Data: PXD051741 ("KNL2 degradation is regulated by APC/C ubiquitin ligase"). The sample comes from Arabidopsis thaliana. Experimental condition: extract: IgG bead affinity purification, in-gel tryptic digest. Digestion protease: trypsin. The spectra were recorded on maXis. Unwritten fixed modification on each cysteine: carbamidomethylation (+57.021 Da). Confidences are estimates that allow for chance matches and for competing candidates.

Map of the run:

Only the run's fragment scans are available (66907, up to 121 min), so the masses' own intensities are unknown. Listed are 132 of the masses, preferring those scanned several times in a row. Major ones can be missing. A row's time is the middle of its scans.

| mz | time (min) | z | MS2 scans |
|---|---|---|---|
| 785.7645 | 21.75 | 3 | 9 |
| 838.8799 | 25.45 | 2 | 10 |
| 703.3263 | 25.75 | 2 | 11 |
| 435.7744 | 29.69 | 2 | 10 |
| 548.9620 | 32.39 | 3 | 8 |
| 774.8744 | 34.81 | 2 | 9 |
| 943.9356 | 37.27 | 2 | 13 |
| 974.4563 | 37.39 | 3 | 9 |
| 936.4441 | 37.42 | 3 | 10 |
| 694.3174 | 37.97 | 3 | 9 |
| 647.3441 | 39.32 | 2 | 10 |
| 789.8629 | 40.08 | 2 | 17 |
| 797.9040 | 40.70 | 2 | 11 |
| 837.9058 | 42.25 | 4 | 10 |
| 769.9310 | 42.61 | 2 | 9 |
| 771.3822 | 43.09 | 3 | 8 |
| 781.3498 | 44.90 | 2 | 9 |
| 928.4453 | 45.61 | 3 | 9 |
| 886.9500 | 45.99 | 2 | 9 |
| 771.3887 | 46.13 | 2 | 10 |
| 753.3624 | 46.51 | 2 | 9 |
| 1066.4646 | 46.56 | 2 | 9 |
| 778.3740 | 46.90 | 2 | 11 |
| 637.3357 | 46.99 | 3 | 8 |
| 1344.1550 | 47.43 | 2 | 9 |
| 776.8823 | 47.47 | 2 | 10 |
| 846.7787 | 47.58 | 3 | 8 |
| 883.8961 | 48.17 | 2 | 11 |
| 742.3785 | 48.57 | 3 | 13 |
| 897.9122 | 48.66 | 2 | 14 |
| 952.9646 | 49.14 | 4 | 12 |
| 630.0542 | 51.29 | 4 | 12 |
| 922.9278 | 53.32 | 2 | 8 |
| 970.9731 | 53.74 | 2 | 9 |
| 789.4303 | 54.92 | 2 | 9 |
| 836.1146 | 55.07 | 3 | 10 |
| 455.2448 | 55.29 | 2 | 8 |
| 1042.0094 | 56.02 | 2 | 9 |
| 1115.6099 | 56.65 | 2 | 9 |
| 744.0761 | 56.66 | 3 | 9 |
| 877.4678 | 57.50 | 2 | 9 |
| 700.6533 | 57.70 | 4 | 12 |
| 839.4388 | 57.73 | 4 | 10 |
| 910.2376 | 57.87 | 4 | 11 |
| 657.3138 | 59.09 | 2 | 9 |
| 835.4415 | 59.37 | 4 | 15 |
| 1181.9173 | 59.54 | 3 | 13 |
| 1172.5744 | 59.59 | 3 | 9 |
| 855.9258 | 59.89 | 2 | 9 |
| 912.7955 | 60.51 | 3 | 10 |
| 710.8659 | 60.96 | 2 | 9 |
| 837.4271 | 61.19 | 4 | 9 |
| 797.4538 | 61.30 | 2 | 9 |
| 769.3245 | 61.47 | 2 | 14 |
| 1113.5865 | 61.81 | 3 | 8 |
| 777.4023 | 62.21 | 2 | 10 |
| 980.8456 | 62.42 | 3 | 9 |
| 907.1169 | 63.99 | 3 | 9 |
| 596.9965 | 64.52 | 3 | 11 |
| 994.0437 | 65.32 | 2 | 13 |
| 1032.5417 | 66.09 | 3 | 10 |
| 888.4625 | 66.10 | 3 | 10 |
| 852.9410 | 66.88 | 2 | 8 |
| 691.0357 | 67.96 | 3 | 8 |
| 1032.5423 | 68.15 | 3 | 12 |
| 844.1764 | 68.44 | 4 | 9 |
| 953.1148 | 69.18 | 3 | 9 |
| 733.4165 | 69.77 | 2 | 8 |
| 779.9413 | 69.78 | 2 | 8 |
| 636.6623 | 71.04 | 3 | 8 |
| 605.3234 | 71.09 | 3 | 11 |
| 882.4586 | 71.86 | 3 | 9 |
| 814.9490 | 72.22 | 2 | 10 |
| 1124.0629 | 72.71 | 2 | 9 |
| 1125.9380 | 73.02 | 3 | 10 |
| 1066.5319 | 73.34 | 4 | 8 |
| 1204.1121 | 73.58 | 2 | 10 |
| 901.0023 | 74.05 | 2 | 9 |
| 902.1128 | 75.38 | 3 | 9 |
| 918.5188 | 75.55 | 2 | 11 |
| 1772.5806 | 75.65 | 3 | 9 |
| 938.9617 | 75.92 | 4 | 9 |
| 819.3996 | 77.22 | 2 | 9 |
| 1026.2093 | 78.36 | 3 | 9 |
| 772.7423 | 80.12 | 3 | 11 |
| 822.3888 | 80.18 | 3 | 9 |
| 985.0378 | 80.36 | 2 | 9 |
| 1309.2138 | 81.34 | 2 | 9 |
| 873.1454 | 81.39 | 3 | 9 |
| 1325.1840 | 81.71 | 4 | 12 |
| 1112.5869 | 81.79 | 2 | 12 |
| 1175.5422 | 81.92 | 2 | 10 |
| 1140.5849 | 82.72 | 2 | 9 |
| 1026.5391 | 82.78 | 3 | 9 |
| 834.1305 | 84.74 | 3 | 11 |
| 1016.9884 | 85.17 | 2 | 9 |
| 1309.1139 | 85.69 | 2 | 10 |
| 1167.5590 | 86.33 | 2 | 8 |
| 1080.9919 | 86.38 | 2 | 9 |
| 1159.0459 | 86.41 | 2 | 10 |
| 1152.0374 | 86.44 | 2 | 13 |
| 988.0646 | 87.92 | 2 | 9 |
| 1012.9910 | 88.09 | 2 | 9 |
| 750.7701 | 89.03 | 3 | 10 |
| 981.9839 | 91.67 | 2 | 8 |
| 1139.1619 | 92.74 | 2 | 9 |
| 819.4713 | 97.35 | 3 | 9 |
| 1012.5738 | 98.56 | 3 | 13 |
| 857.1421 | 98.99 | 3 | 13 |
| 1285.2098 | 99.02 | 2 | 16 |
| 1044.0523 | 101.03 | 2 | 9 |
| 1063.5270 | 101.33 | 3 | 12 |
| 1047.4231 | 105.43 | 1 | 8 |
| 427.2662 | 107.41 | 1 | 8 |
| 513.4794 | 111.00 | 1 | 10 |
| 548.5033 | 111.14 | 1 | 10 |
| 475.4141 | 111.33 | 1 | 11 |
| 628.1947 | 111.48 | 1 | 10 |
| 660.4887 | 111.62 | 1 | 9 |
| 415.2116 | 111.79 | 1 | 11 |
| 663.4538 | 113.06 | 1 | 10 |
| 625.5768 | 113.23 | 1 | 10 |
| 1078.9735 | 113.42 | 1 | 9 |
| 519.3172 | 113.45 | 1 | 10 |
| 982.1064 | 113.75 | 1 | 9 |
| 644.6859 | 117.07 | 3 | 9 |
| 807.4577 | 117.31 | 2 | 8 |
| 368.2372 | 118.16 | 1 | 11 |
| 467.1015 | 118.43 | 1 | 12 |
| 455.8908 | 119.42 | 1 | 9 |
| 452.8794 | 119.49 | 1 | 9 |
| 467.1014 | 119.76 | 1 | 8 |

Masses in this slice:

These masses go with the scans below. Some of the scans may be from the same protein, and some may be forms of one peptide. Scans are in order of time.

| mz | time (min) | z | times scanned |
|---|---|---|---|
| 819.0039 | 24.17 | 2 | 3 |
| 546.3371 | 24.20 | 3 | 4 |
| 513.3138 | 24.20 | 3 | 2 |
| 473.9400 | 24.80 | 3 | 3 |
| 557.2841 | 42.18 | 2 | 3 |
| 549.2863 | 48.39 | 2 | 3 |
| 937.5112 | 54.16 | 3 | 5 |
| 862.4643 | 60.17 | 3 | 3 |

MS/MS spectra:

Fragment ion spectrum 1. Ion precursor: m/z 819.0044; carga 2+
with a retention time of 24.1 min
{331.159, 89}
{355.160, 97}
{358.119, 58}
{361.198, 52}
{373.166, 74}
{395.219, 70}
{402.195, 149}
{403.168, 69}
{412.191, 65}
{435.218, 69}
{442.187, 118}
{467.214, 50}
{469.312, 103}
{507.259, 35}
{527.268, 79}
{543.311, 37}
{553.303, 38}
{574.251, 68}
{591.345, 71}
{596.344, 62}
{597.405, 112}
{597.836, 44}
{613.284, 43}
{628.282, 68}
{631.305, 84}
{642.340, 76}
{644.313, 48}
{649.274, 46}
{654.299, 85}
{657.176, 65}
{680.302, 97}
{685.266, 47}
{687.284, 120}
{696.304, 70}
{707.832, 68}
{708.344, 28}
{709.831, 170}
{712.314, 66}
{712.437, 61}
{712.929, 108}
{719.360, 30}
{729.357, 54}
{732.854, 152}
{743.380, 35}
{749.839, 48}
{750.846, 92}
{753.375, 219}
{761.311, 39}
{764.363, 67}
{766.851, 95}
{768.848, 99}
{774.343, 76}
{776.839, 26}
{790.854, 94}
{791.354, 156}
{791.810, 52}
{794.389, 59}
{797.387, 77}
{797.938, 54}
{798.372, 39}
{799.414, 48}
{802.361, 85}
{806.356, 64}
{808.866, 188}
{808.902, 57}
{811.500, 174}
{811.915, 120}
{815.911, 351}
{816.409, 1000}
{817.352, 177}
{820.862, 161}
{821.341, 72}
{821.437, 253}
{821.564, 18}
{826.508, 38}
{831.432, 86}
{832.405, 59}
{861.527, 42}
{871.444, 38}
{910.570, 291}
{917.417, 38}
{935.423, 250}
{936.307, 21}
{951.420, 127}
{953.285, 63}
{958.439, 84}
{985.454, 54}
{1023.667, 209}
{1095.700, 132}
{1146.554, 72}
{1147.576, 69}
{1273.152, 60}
Assigned peaks: 469.312 = y4, 597.405 = y5 +K, 712.437 = y6 +D, 811.500 = y7 +V, 910.570 = y8 +V, 1023.667 = y9 +I, 712.929 = y13^2, 543.311 = b5, 826.508 = b8 +AIV, 596.344 = b6-H2O
Best candidate: VLTTQAIVVDKPKPK
Confidence: 0.90
Protein: Chaperonin 60 subunit alpha 1, chloroplastic (CPN60A1, P21238)

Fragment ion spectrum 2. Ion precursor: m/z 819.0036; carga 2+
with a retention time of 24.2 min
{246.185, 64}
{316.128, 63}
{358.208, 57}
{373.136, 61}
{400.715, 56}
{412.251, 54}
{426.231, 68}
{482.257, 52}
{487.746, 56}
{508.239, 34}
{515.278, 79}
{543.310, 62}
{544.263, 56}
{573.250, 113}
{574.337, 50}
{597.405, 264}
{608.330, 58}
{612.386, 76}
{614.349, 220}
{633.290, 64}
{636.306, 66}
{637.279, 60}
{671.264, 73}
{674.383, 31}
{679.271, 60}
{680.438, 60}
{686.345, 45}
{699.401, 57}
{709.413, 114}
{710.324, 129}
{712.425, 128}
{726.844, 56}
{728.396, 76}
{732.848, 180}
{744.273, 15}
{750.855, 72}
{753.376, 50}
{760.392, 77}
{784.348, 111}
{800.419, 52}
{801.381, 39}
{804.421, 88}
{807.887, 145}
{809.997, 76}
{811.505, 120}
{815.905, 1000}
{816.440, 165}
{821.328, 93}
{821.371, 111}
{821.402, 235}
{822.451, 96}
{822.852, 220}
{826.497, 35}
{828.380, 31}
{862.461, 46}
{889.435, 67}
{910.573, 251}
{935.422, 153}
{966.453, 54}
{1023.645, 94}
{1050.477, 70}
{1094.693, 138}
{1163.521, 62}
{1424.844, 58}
Same precursor as scan 1 and at about the same time. Shared peaks include scan 1's b5, b8, y5, y6, y7, y8 and y9.
Assigned peaks: 597.405 = y5, 712.425 = y6 +D, 811.505 = y7 +V, 910.573 = y8 +V, 1023.645 = y9 +I, 1094.693 = y10 +A, 1424.844 = y13 +TTQ, 543.310 = b5, 614.349 = b6 +A, 826.497 = b8 +IV, 709.413 = b7-H2O, 809.997 = prec-H2O^2, 412.251 = int QAIV
Best candidate: VLTTQAIVVDKPKPK
Confidence: 0.99
Protein: Chaperonin 60 subunit alpha 1, chloroplastic (CPN60A1, P21238)

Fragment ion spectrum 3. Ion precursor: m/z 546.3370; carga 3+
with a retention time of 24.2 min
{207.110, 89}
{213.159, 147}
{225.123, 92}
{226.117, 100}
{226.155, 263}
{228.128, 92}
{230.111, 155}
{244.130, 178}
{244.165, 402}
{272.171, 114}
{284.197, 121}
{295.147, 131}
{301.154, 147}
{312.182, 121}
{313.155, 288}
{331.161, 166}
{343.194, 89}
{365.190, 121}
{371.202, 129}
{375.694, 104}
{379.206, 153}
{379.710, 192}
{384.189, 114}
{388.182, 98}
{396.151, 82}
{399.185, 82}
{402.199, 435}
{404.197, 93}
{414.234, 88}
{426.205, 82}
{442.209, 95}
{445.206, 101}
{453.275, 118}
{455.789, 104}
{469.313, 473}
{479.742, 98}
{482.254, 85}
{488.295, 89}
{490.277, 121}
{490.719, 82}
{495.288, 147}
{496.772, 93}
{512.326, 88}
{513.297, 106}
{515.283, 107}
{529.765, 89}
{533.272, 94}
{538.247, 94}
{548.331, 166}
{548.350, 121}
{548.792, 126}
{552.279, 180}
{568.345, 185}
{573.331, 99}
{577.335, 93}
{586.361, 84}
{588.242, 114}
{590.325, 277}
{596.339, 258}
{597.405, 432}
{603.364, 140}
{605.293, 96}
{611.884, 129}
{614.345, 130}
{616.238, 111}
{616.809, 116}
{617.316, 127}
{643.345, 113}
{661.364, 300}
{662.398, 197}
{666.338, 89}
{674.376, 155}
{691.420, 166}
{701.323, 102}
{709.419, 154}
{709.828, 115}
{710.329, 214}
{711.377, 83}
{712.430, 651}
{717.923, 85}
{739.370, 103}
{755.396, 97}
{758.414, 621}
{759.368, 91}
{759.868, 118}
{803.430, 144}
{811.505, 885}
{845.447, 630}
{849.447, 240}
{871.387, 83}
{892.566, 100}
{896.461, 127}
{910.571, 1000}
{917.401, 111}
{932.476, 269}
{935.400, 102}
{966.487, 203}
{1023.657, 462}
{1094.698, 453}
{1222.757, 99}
Same neutral mass as scan 2, at another charge and at about the same time. Shared peaks include scan 2's b6, y5, y6, y7, y8, y9 and y10.
Assigned peaks: 244.165 = y2 +PK, 469.313 = y4 +PK, 597.405 = y5 +K, 712.430 = y6 +D, 811.505 = y7 +V, 910.571 = y8 +V, 455.789 = y8^2, 1023.657 = y9 +I, 512.326 = y9^2, 1094.698 = y10 +A, 1222.757 = y11 +Q, 611.884 = y11^2, 662.398 = y12^2 +T, 213.159 = b2 +VL, 614.345 = b6, 226.155 = y2-H2O, 892.566 = y8-H2O, 603.364 = y11-NH3^2, 596.339 = b6-H2O, 709.419 = b7-H2O, 284.197 = int AIV, 331.161 = int TTQ, 343.194 = int VDK, 402.199 = int TTQA, 414.234 = int TQAI
Best candidate: VLTTQAIVVDKPKPK
Confidence: 0.99
Protein: Chaperonin 60 subunit alpha 1, chloroplastic (CPN60A1, P21238)

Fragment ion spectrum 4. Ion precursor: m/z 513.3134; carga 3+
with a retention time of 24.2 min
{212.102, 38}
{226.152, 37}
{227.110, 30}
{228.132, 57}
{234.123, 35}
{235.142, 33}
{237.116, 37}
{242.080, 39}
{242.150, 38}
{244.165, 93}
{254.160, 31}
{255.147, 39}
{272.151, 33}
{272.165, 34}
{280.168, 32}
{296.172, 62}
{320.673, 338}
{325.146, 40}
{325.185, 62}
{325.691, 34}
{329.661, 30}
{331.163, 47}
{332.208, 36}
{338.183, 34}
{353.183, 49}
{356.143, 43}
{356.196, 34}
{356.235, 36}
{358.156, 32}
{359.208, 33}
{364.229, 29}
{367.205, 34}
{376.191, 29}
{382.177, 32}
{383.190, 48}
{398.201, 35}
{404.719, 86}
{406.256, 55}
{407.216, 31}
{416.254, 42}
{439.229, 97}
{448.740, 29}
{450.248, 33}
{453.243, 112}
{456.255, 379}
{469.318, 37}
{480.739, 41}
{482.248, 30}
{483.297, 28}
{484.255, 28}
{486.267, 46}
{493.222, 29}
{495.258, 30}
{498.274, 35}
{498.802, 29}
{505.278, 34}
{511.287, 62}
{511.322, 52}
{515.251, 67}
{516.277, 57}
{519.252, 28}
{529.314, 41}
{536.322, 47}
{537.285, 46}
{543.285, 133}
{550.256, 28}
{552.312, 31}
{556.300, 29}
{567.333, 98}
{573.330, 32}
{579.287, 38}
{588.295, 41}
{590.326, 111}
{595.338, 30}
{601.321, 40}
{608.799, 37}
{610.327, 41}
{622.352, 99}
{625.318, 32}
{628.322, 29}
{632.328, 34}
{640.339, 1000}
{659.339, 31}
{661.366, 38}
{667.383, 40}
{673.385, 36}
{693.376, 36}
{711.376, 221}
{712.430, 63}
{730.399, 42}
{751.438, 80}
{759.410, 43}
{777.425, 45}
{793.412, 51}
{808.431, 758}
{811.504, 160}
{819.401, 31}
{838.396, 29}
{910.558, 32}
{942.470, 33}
Assigned peaks: no assignments
Best candidate: no reliable match

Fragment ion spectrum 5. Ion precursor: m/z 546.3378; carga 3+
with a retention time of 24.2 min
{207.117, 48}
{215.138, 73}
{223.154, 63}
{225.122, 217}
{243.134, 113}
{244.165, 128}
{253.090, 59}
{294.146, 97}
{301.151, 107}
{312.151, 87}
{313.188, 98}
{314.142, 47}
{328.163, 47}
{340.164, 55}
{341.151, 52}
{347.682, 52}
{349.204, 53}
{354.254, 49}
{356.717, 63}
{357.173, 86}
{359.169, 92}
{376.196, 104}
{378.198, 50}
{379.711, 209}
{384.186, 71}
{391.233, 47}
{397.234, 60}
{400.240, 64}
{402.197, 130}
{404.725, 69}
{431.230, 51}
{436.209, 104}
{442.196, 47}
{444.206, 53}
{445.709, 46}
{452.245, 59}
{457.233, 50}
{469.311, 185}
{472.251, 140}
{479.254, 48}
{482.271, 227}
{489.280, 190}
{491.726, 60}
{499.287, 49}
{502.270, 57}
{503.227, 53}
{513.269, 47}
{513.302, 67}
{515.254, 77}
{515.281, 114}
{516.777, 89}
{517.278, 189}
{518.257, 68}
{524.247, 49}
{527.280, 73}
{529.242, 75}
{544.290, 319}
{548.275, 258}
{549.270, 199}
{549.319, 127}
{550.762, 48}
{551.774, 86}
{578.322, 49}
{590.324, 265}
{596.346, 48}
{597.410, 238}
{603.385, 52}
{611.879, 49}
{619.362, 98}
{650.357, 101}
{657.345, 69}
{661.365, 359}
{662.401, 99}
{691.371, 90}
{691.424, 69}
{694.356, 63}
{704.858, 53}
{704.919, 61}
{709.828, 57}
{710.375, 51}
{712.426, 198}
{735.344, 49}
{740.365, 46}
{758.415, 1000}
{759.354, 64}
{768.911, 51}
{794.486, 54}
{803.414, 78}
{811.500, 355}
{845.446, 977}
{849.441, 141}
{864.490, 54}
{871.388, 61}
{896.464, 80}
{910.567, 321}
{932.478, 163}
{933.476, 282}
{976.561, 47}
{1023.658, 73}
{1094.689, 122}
The same neutral mass as scan 2, at another charge and at about the same time. Shared peaks include scan 2's y5, y6, y7, y8, y9 and y10.
Assigned peaks: 244.165 = y2 +PK, 469.311 = y4 +PK, 597.410 = y5 +K, 712.426 = y6 +D, 356.717 = y6^2, 811.500 = y7 +V, 910.567 = y8 +V, 1023.658 = y9 +I, 1094.689 = y10 +A, 611.879 = y11^2 +Q, 662.401 = y12^2 +T
Best candidate: VLTTQAIVVDKPKPK
Confidence: 0.99
Protein: Chaperonin 60 subunit alpha 1, chloroplastic (CPN60A1, P21238)

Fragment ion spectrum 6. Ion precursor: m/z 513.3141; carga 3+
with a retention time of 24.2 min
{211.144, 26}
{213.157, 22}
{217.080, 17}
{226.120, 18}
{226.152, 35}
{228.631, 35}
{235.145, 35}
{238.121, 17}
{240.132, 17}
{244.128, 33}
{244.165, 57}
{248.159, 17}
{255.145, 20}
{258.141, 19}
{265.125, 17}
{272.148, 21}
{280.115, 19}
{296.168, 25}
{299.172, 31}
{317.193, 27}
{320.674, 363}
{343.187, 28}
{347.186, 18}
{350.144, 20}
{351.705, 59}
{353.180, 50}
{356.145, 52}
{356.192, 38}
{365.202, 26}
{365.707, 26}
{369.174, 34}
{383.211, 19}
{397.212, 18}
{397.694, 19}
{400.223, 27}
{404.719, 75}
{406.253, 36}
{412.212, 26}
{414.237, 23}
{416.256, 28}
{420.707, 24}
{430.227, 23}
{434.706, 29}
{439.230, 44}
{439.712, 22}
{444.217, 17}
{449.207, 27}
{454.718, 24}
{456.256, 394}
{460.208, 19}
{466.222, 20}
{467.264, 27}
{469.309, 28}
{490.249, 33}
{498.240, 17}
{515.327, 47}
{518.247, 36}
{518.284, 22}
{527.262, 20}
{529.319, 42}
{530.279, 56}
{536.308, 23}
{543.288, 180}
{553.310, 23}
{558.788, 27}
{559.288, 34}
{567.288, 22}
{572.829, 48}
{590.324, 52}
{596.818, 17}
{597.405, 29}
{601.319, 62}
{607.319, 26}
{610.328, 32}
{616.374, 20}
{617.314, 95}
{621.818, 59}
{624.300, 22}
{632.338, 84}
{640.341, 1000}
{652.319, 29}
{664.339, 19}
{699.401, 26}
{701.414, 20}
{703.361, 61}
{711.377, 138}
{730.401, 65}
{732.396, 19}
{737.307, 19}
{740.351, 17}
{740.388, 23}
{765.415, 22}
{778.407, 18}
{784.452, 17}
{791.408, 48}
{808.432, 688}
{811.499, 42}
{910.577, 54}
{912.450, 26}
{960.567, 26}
Assigned peaks: no assignments
Best candidate: none found

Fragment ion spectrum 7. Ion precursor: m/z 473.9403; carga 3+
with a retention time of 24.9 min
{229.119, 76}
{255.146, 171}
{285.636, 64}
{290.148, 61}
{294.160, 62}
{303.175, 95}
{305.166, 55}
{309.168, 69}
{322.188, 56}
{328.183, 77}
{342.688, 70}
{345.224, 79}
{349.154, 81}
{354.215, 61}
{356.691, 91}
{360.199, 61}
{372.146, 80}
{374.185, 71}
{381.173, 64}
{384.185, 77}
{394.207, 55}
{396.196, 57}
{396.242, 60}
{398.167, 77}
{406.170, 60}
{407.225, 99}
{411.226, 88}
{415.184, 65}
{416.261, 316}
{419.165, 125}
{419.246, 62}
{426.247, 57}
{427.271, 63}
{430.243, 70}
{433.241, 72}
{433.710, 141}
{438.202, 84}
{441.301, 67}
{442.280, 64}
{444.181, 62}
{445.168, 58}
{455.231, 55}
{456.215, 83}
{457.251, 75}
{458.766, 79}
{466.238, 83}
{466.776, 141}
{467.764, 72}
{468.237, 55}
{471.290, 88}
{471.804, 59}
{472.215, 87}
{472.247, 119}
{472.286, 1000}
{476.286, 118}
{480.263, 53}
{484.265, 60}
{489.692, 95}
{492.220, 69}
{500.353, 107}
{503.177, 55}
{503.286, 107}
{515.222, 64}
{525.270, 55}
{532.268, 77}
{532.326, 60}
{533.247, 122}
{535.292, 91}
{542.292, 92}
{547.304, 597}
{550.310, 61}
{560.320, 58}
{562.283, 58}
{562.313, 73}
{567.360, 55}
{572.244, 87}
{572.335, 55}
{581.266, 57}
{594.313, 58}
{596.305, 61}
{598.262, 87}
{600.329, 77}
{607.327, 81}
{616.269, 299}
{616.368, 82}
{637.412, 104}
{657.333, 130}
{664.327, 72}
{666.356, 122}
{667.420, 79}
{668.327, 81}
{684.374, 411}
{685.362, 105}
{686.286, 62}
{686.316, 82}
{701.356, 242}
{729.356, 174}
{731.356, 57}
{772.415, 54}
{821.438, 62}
Assigned peaks: 684.374 = y6, 342.688 = y6^2, 821.438 = y7 +H, 411.226 = y7^2, 467.764 = y8^2 +L, 503.286 = y9^2 +A, 616.368 = y11^2 +LL, 442.280 = y4-H2O, 666.356 = y6-H2O, 458.766 = y8-H2O^2
Best candidate: STLLALHHSATLR
Confidence: 0.90
Protein: 26S proteasome non-ATPase regulatory subunit 3 homolog B (RPN3B, Q9LQR8)

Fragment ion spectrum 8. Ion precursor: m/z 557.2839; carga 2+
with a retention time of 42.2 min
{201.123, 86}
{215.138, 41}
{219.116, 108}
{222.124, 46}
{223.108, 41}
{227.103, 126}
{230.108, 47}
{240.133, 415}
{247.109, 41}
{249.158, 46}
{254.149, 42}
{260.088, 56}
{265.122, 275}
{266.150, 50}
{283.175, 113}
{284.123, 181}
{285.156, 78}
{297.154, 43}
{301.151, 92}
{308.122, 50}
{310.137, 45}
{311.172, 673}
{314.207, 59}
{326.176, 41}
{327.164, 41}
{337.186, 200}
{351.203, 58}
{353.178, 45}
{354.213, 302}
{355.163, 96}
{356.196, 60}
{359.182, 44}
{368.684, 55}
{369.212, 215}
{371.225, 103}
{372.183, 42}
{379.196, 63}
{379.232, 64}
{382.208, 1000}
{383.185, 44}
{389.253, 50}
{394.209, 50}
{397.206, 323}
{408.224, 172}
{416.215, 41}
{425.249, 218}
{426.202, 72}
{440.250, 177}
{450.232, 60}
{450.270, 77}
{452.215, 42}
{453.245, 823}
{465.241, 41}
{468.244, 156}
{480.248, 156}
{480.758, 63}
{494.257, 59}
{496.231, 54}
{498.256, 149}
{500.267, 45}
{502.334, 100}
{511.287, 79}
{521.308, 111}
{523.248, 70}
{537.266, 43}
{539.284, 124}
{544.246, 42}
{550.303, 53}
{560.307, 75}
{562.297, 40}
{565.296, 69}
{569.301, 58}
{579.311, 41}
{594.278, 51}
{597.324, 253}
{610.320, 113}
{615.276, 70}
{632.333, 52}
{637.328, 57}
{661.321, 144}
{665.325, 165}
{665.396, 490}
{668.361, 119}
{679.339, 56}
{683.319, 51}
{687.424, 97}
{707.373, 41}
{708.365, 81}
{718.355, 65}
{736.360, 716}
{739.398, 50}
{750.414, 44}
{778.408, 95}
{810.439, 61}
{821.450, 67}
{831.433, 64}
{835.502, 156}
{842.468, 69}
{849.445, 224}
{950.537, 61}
Assigned peaks: 265.122 = y2 +M[+15.9949]V, 661.321 = y6, 240.133 = b3 +APA, 311.172 = b4 +A, 382.208 = b5 +A, 453.245 = b6 +A, 550.303 = b7 +P, 679.339 = b8 +E, 736.360 = b9 +G, 849.445 = b10 +L, 201.123 = y2-CH4SO, 247.109 = y2-H2O, 314.207 = y3-CH4SO, 371.225 = y4-CH4SO, 500.267 = y5-CH4SO, 597.324 = y6-CH4SO, 668.361 = y7-CH4SO, 739.398 = y8-CH4SO, 810.439 = y9-CH4SO, 222.124 = b3-H2O, 718.355 = b9-H2O, 831.433 = b10-H2O, 283.175 = a4, 354.213 = a5, 425.249 = a6, 708.365 = a9, 821.450 = a10, 284.123 = int PEG, 285.156 = int AAAA, 355.163 = int APEG, 397.206 = int PEGL, 544.246 = int PEGLM[+15.9949]
Best candidate: APAAAAPEGLM[+15.9949]V
Confidence: 0.99
Protein: Chaperonin 60 subunit alpha 1, chloroplastic (CPN60A1, P21238)

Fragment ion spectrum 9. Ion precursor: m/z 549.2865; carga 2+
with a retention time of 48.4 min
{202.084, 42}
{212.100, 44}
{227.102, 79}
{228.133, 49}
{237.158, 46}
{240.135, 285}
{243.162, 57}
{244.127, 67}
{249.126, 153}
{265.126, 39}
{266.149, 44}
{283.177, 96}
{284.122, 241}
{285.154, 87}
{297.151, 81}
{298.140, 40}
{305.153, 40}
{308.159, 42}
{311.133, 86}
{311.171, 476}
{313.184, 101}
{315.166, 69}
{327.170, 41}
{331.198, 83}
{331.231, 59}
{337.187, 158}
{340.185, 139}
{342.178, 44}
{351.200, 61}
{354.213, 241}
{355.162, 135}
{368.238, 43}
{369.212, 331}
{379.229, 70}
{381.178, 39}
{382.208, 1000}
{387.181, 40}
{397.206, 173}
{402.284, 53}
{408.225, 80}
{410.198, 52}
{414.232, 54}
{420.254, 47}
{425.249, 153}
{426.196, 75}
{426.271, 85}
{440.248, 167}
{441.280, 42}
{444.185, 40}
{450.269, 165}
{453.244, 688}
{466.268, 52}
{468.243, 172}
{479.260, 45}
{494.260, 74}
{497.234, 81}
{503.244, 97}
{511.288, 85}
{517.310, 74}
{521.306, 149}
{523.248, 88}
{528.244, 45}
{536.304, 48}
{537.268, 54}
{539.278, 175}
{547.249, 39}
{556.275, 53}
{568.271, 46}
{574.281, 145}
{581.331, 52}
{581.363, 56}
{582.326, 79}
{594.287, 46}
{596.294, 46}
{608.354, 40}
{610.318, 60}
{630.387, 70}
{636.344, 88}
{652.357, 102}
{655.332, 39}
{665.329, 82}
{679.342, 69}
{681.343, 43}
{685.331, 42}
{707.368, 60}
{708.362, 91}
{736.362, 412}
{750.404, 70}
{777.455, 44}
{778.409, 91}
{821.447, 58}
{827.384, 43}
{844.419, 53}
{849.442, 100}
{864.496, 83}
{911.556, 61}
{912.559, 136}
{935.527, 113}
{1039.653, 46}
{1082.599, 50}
Compared with scan 8, this peptide measures about 15.99 Da lighter. Recurring here: scan 8's b3, b4, b5, b6, b8, b9 and b10. Moved by the same mass: scan 8's y2 to 249.126.
Assigned peaks: 249.126 = y2 +MV, 240.135 = b3 +APA, 311.171 = b4 +A, 382.208 = b5 +A, 453.244 = b6 +A, 679.342 = b8 +PE, 736.362 = b9 +G, 849.442 = b10 +L, 283.177 = a4, 354.213 = a5, 425.249 = a6, 708.362 = a9, 821.447 = a10, 284.122 = int PEG, 285.154 = int AAAA, 298.140 = int APE, 355.162 = int APEG, 397.206 = int PEGL, 479.260 = int PAAAAP, 528.244 = int PEGLM
Best candidate: APAAAAPEGLMV
Confidence: 0.99
Protein: Chaperonin 60 subunit alpha 1, chloroplastic (CPN60A1, P21238)

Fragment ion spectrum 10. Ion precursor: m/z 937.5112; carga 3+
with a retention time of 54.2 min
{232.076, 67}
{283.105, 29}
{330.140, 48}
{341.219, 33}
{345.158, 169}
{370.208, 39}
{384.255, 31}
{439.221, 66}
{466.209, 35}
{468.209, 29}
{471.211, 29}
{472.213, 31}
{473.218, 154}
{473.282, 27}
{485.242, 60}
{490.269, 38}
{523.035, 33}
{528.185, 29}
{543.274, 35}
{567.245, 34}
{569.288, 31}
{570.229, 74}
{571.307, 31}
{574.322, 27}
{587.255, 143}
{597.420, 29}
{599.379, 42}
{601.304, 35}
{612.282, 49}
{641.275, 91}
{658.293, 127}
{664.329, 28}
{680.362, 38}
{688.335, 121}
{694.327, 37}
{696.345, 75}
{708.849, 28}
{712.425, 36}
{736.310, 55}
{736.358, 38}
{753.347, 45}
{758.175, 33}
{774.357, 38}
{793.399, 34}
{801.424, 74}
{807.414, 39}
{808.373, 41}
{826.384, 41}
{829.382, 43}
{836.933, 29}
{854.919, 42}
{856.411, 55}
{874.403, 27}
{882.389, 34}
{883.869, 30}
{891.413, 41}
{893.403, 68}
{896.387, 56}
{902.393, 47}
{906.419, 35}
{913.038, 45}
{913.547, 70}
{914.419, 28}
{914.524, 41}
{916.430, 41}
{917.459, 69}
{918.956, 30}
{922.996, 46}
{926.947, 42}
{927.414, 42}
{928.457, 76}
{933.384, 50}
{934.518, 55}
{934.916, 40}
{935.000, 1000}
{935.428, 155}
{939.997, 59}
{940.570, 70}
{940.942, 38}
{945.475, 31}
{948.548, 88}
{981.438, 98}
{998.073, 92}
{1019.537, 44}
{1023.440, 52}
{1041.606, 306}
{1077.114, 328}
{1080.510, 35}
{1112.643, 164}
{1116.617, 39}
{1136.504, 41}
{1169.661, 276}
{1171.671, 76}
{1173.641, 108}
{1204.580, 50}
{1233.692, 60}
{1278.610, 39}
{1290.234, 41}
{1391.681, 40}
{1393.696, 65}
Assigned peaks: 597.420 = y5, 712.425 = y6 +D, 913.038 = y17^2, 948.548 = y18^2 +A, 998.073 = y19^2 +V, 1041.606 = y20^2 +S, 1077.114 = y21^2 +A, 1112.643 = y22^2 +A, 1169.661 = y23^2 +N, 1233.692 = y24^2 +Q, 1290.234 = y25^2 +L, 232.076 = b2 +CA, 345.158 = b3 +L, 473.218 = b4 +Q, 587.255 = b5 +N, 658.293 = b6 +A, 570.229 = b5-NH3, 641.275 = b6-NH3, 913.547 = y17^2 13C
Best candidate: CALQNAASVAGMVLTTQAIVVDKPKPK
Confidence: 0.90
Protein: Chaperonin 60 subunit alpha 1, chloroplastic (CPN60A1, P21238)

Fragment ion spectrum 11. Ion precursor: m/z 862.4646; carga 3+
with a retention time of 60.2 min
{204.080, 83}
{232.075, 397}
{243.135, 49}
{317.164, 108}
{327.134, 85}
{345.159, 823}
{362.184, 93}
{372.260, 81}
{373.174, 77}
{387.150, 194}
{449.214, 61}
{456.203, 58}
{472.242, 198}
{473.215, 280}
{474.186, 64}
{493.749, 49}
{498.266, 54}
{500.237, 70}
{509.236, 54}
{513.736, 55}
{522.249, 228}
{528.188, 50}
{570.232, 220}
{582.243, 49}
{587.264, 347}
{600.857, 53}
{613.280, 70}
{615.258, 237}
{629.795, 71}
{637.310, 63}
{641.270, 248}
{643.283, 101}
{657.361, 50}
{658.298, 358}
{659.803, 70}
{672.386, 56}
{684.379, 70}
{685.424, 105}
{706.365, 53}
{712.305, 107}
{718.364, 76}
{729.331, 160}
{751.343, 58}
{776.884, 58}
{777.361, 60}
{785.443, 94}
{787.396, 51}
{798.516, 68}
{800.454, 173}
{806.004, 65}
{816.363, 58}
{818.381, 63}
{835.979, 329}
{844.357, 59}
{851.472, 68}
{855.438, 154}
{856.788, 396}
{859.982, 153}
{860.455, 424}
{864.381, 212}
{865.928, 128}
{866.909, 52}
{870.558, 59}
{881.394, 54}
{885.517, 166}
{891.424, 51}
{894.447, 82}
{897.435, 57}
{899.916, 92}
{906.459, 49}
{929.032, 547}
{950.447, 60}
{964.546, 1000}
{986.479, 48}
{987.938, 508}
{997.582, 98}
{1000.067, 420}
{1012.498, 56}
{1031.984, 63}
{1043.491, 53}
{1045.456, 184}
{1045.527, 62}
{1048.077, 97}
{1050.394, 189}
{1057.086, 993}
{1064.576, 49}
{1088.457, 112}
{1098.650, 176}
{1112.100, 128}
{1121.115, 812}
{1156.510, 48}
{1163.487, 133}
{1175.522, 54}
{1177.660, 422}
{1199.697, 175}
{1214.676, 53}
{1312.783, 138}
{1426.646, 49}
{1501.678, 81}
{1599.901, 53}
Compared with scan 10, the neutral mass is about 225.14 Da lighter. Recurring here: scan 10's b2, b3, b4, b5 and b6. Moved by the same mass, divided by the ion's charge: that scan's y17^2 to 800.454 (y15^2 here), y18^2 to 835.979 (y16^2 here), y19^2 to 885.517 (y17^2 here), y20^2 to 929.032 (y18^2 here), y21^2 to 964.546 (y19^2 here).
Assigned peaks: 372.260 = y3 +KPK, 685.424 = y6 +VVD, 798.516 = y7 +I, 1098.650 = y10 +TQA, 1199.697 = y11 +T, 1312.783 = y12 +L, 1599.901 = y15 +GMV, 800.454 = y15^2, 835.979 = y16^2 +A, 885.517 = y17^2 +V, 929.032 = y18^2 +S, 964.546 = y19^2 +A, 1000.067 = y20^2 +A, 1057.086 = y21^2 +N, 1121.115 = y22^2 +Q, 1177.660 = y23^2 +L, 785.443 = y23^3, 232.075 = b2 +CA, 345.159 = b3 +L, 473.215 = b4 +Q, 587.264 = b5 +N, 658.298 = b6 +A, 729.331 = b7 +A, 816.363 = b8 +S, 986.479 = b10 +VA, 1043.491 = b11 +G, 1048.077 = y21-H2O^2, 1112.100 = y22-H2O^2, 570.232 = b5-NH3, 641.270 = b6-NH3, 712.305 = b7-NH3, 897.435 = b9-H2O, 1156.510 = b12-H2O, 204.080 = a2, 317.164 = a3, 856.788 = prec-NH3^3
Best candidate: CALQNAASVAGMVLTTQAIVVDKPK
Confidence: 0.99
Protein: Chaperonin 60 subunit alpha 1, chloroplastic (CPN60A1, P21238)

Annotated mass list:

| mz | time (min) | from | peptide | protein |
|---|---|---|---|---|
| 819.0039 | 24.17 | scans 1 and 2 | VLTTQAIVVDKPKPK | CPN60A1 |
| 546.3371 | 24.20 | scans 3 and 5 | VLTTQAIVVDKPKPK | CPN60A1 |
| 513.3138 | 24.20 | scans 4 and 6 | no label | - |
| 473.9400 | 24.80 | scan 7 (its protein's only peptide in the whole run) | STLLALHHSATLR | RPN3B (rests on one peptide) |
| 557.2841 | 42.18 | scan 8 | APAAAAPEGLM[+15.9949]V | CPN60A1 |
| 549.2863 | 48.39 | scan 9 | APAAAAPEGLMV | CPN60A1 |
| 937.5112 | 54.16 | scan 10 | CALQNAASVAGMVLTTQAIVVDKPKPK | CPN60A1 |
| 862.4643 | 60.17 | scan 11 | CALQNAASVAGMVLTTQAIVVDKPK | CPN60A1 |

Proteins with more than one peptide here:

- Scans 1, 2, 3, 5, 8, 9, 10 and 11: 4 peptides of Chaperonin 60 subunit alpha 1, chloroplastic (CPN60A1, P21238). These scans cover residues 548-586 of its 586 residues.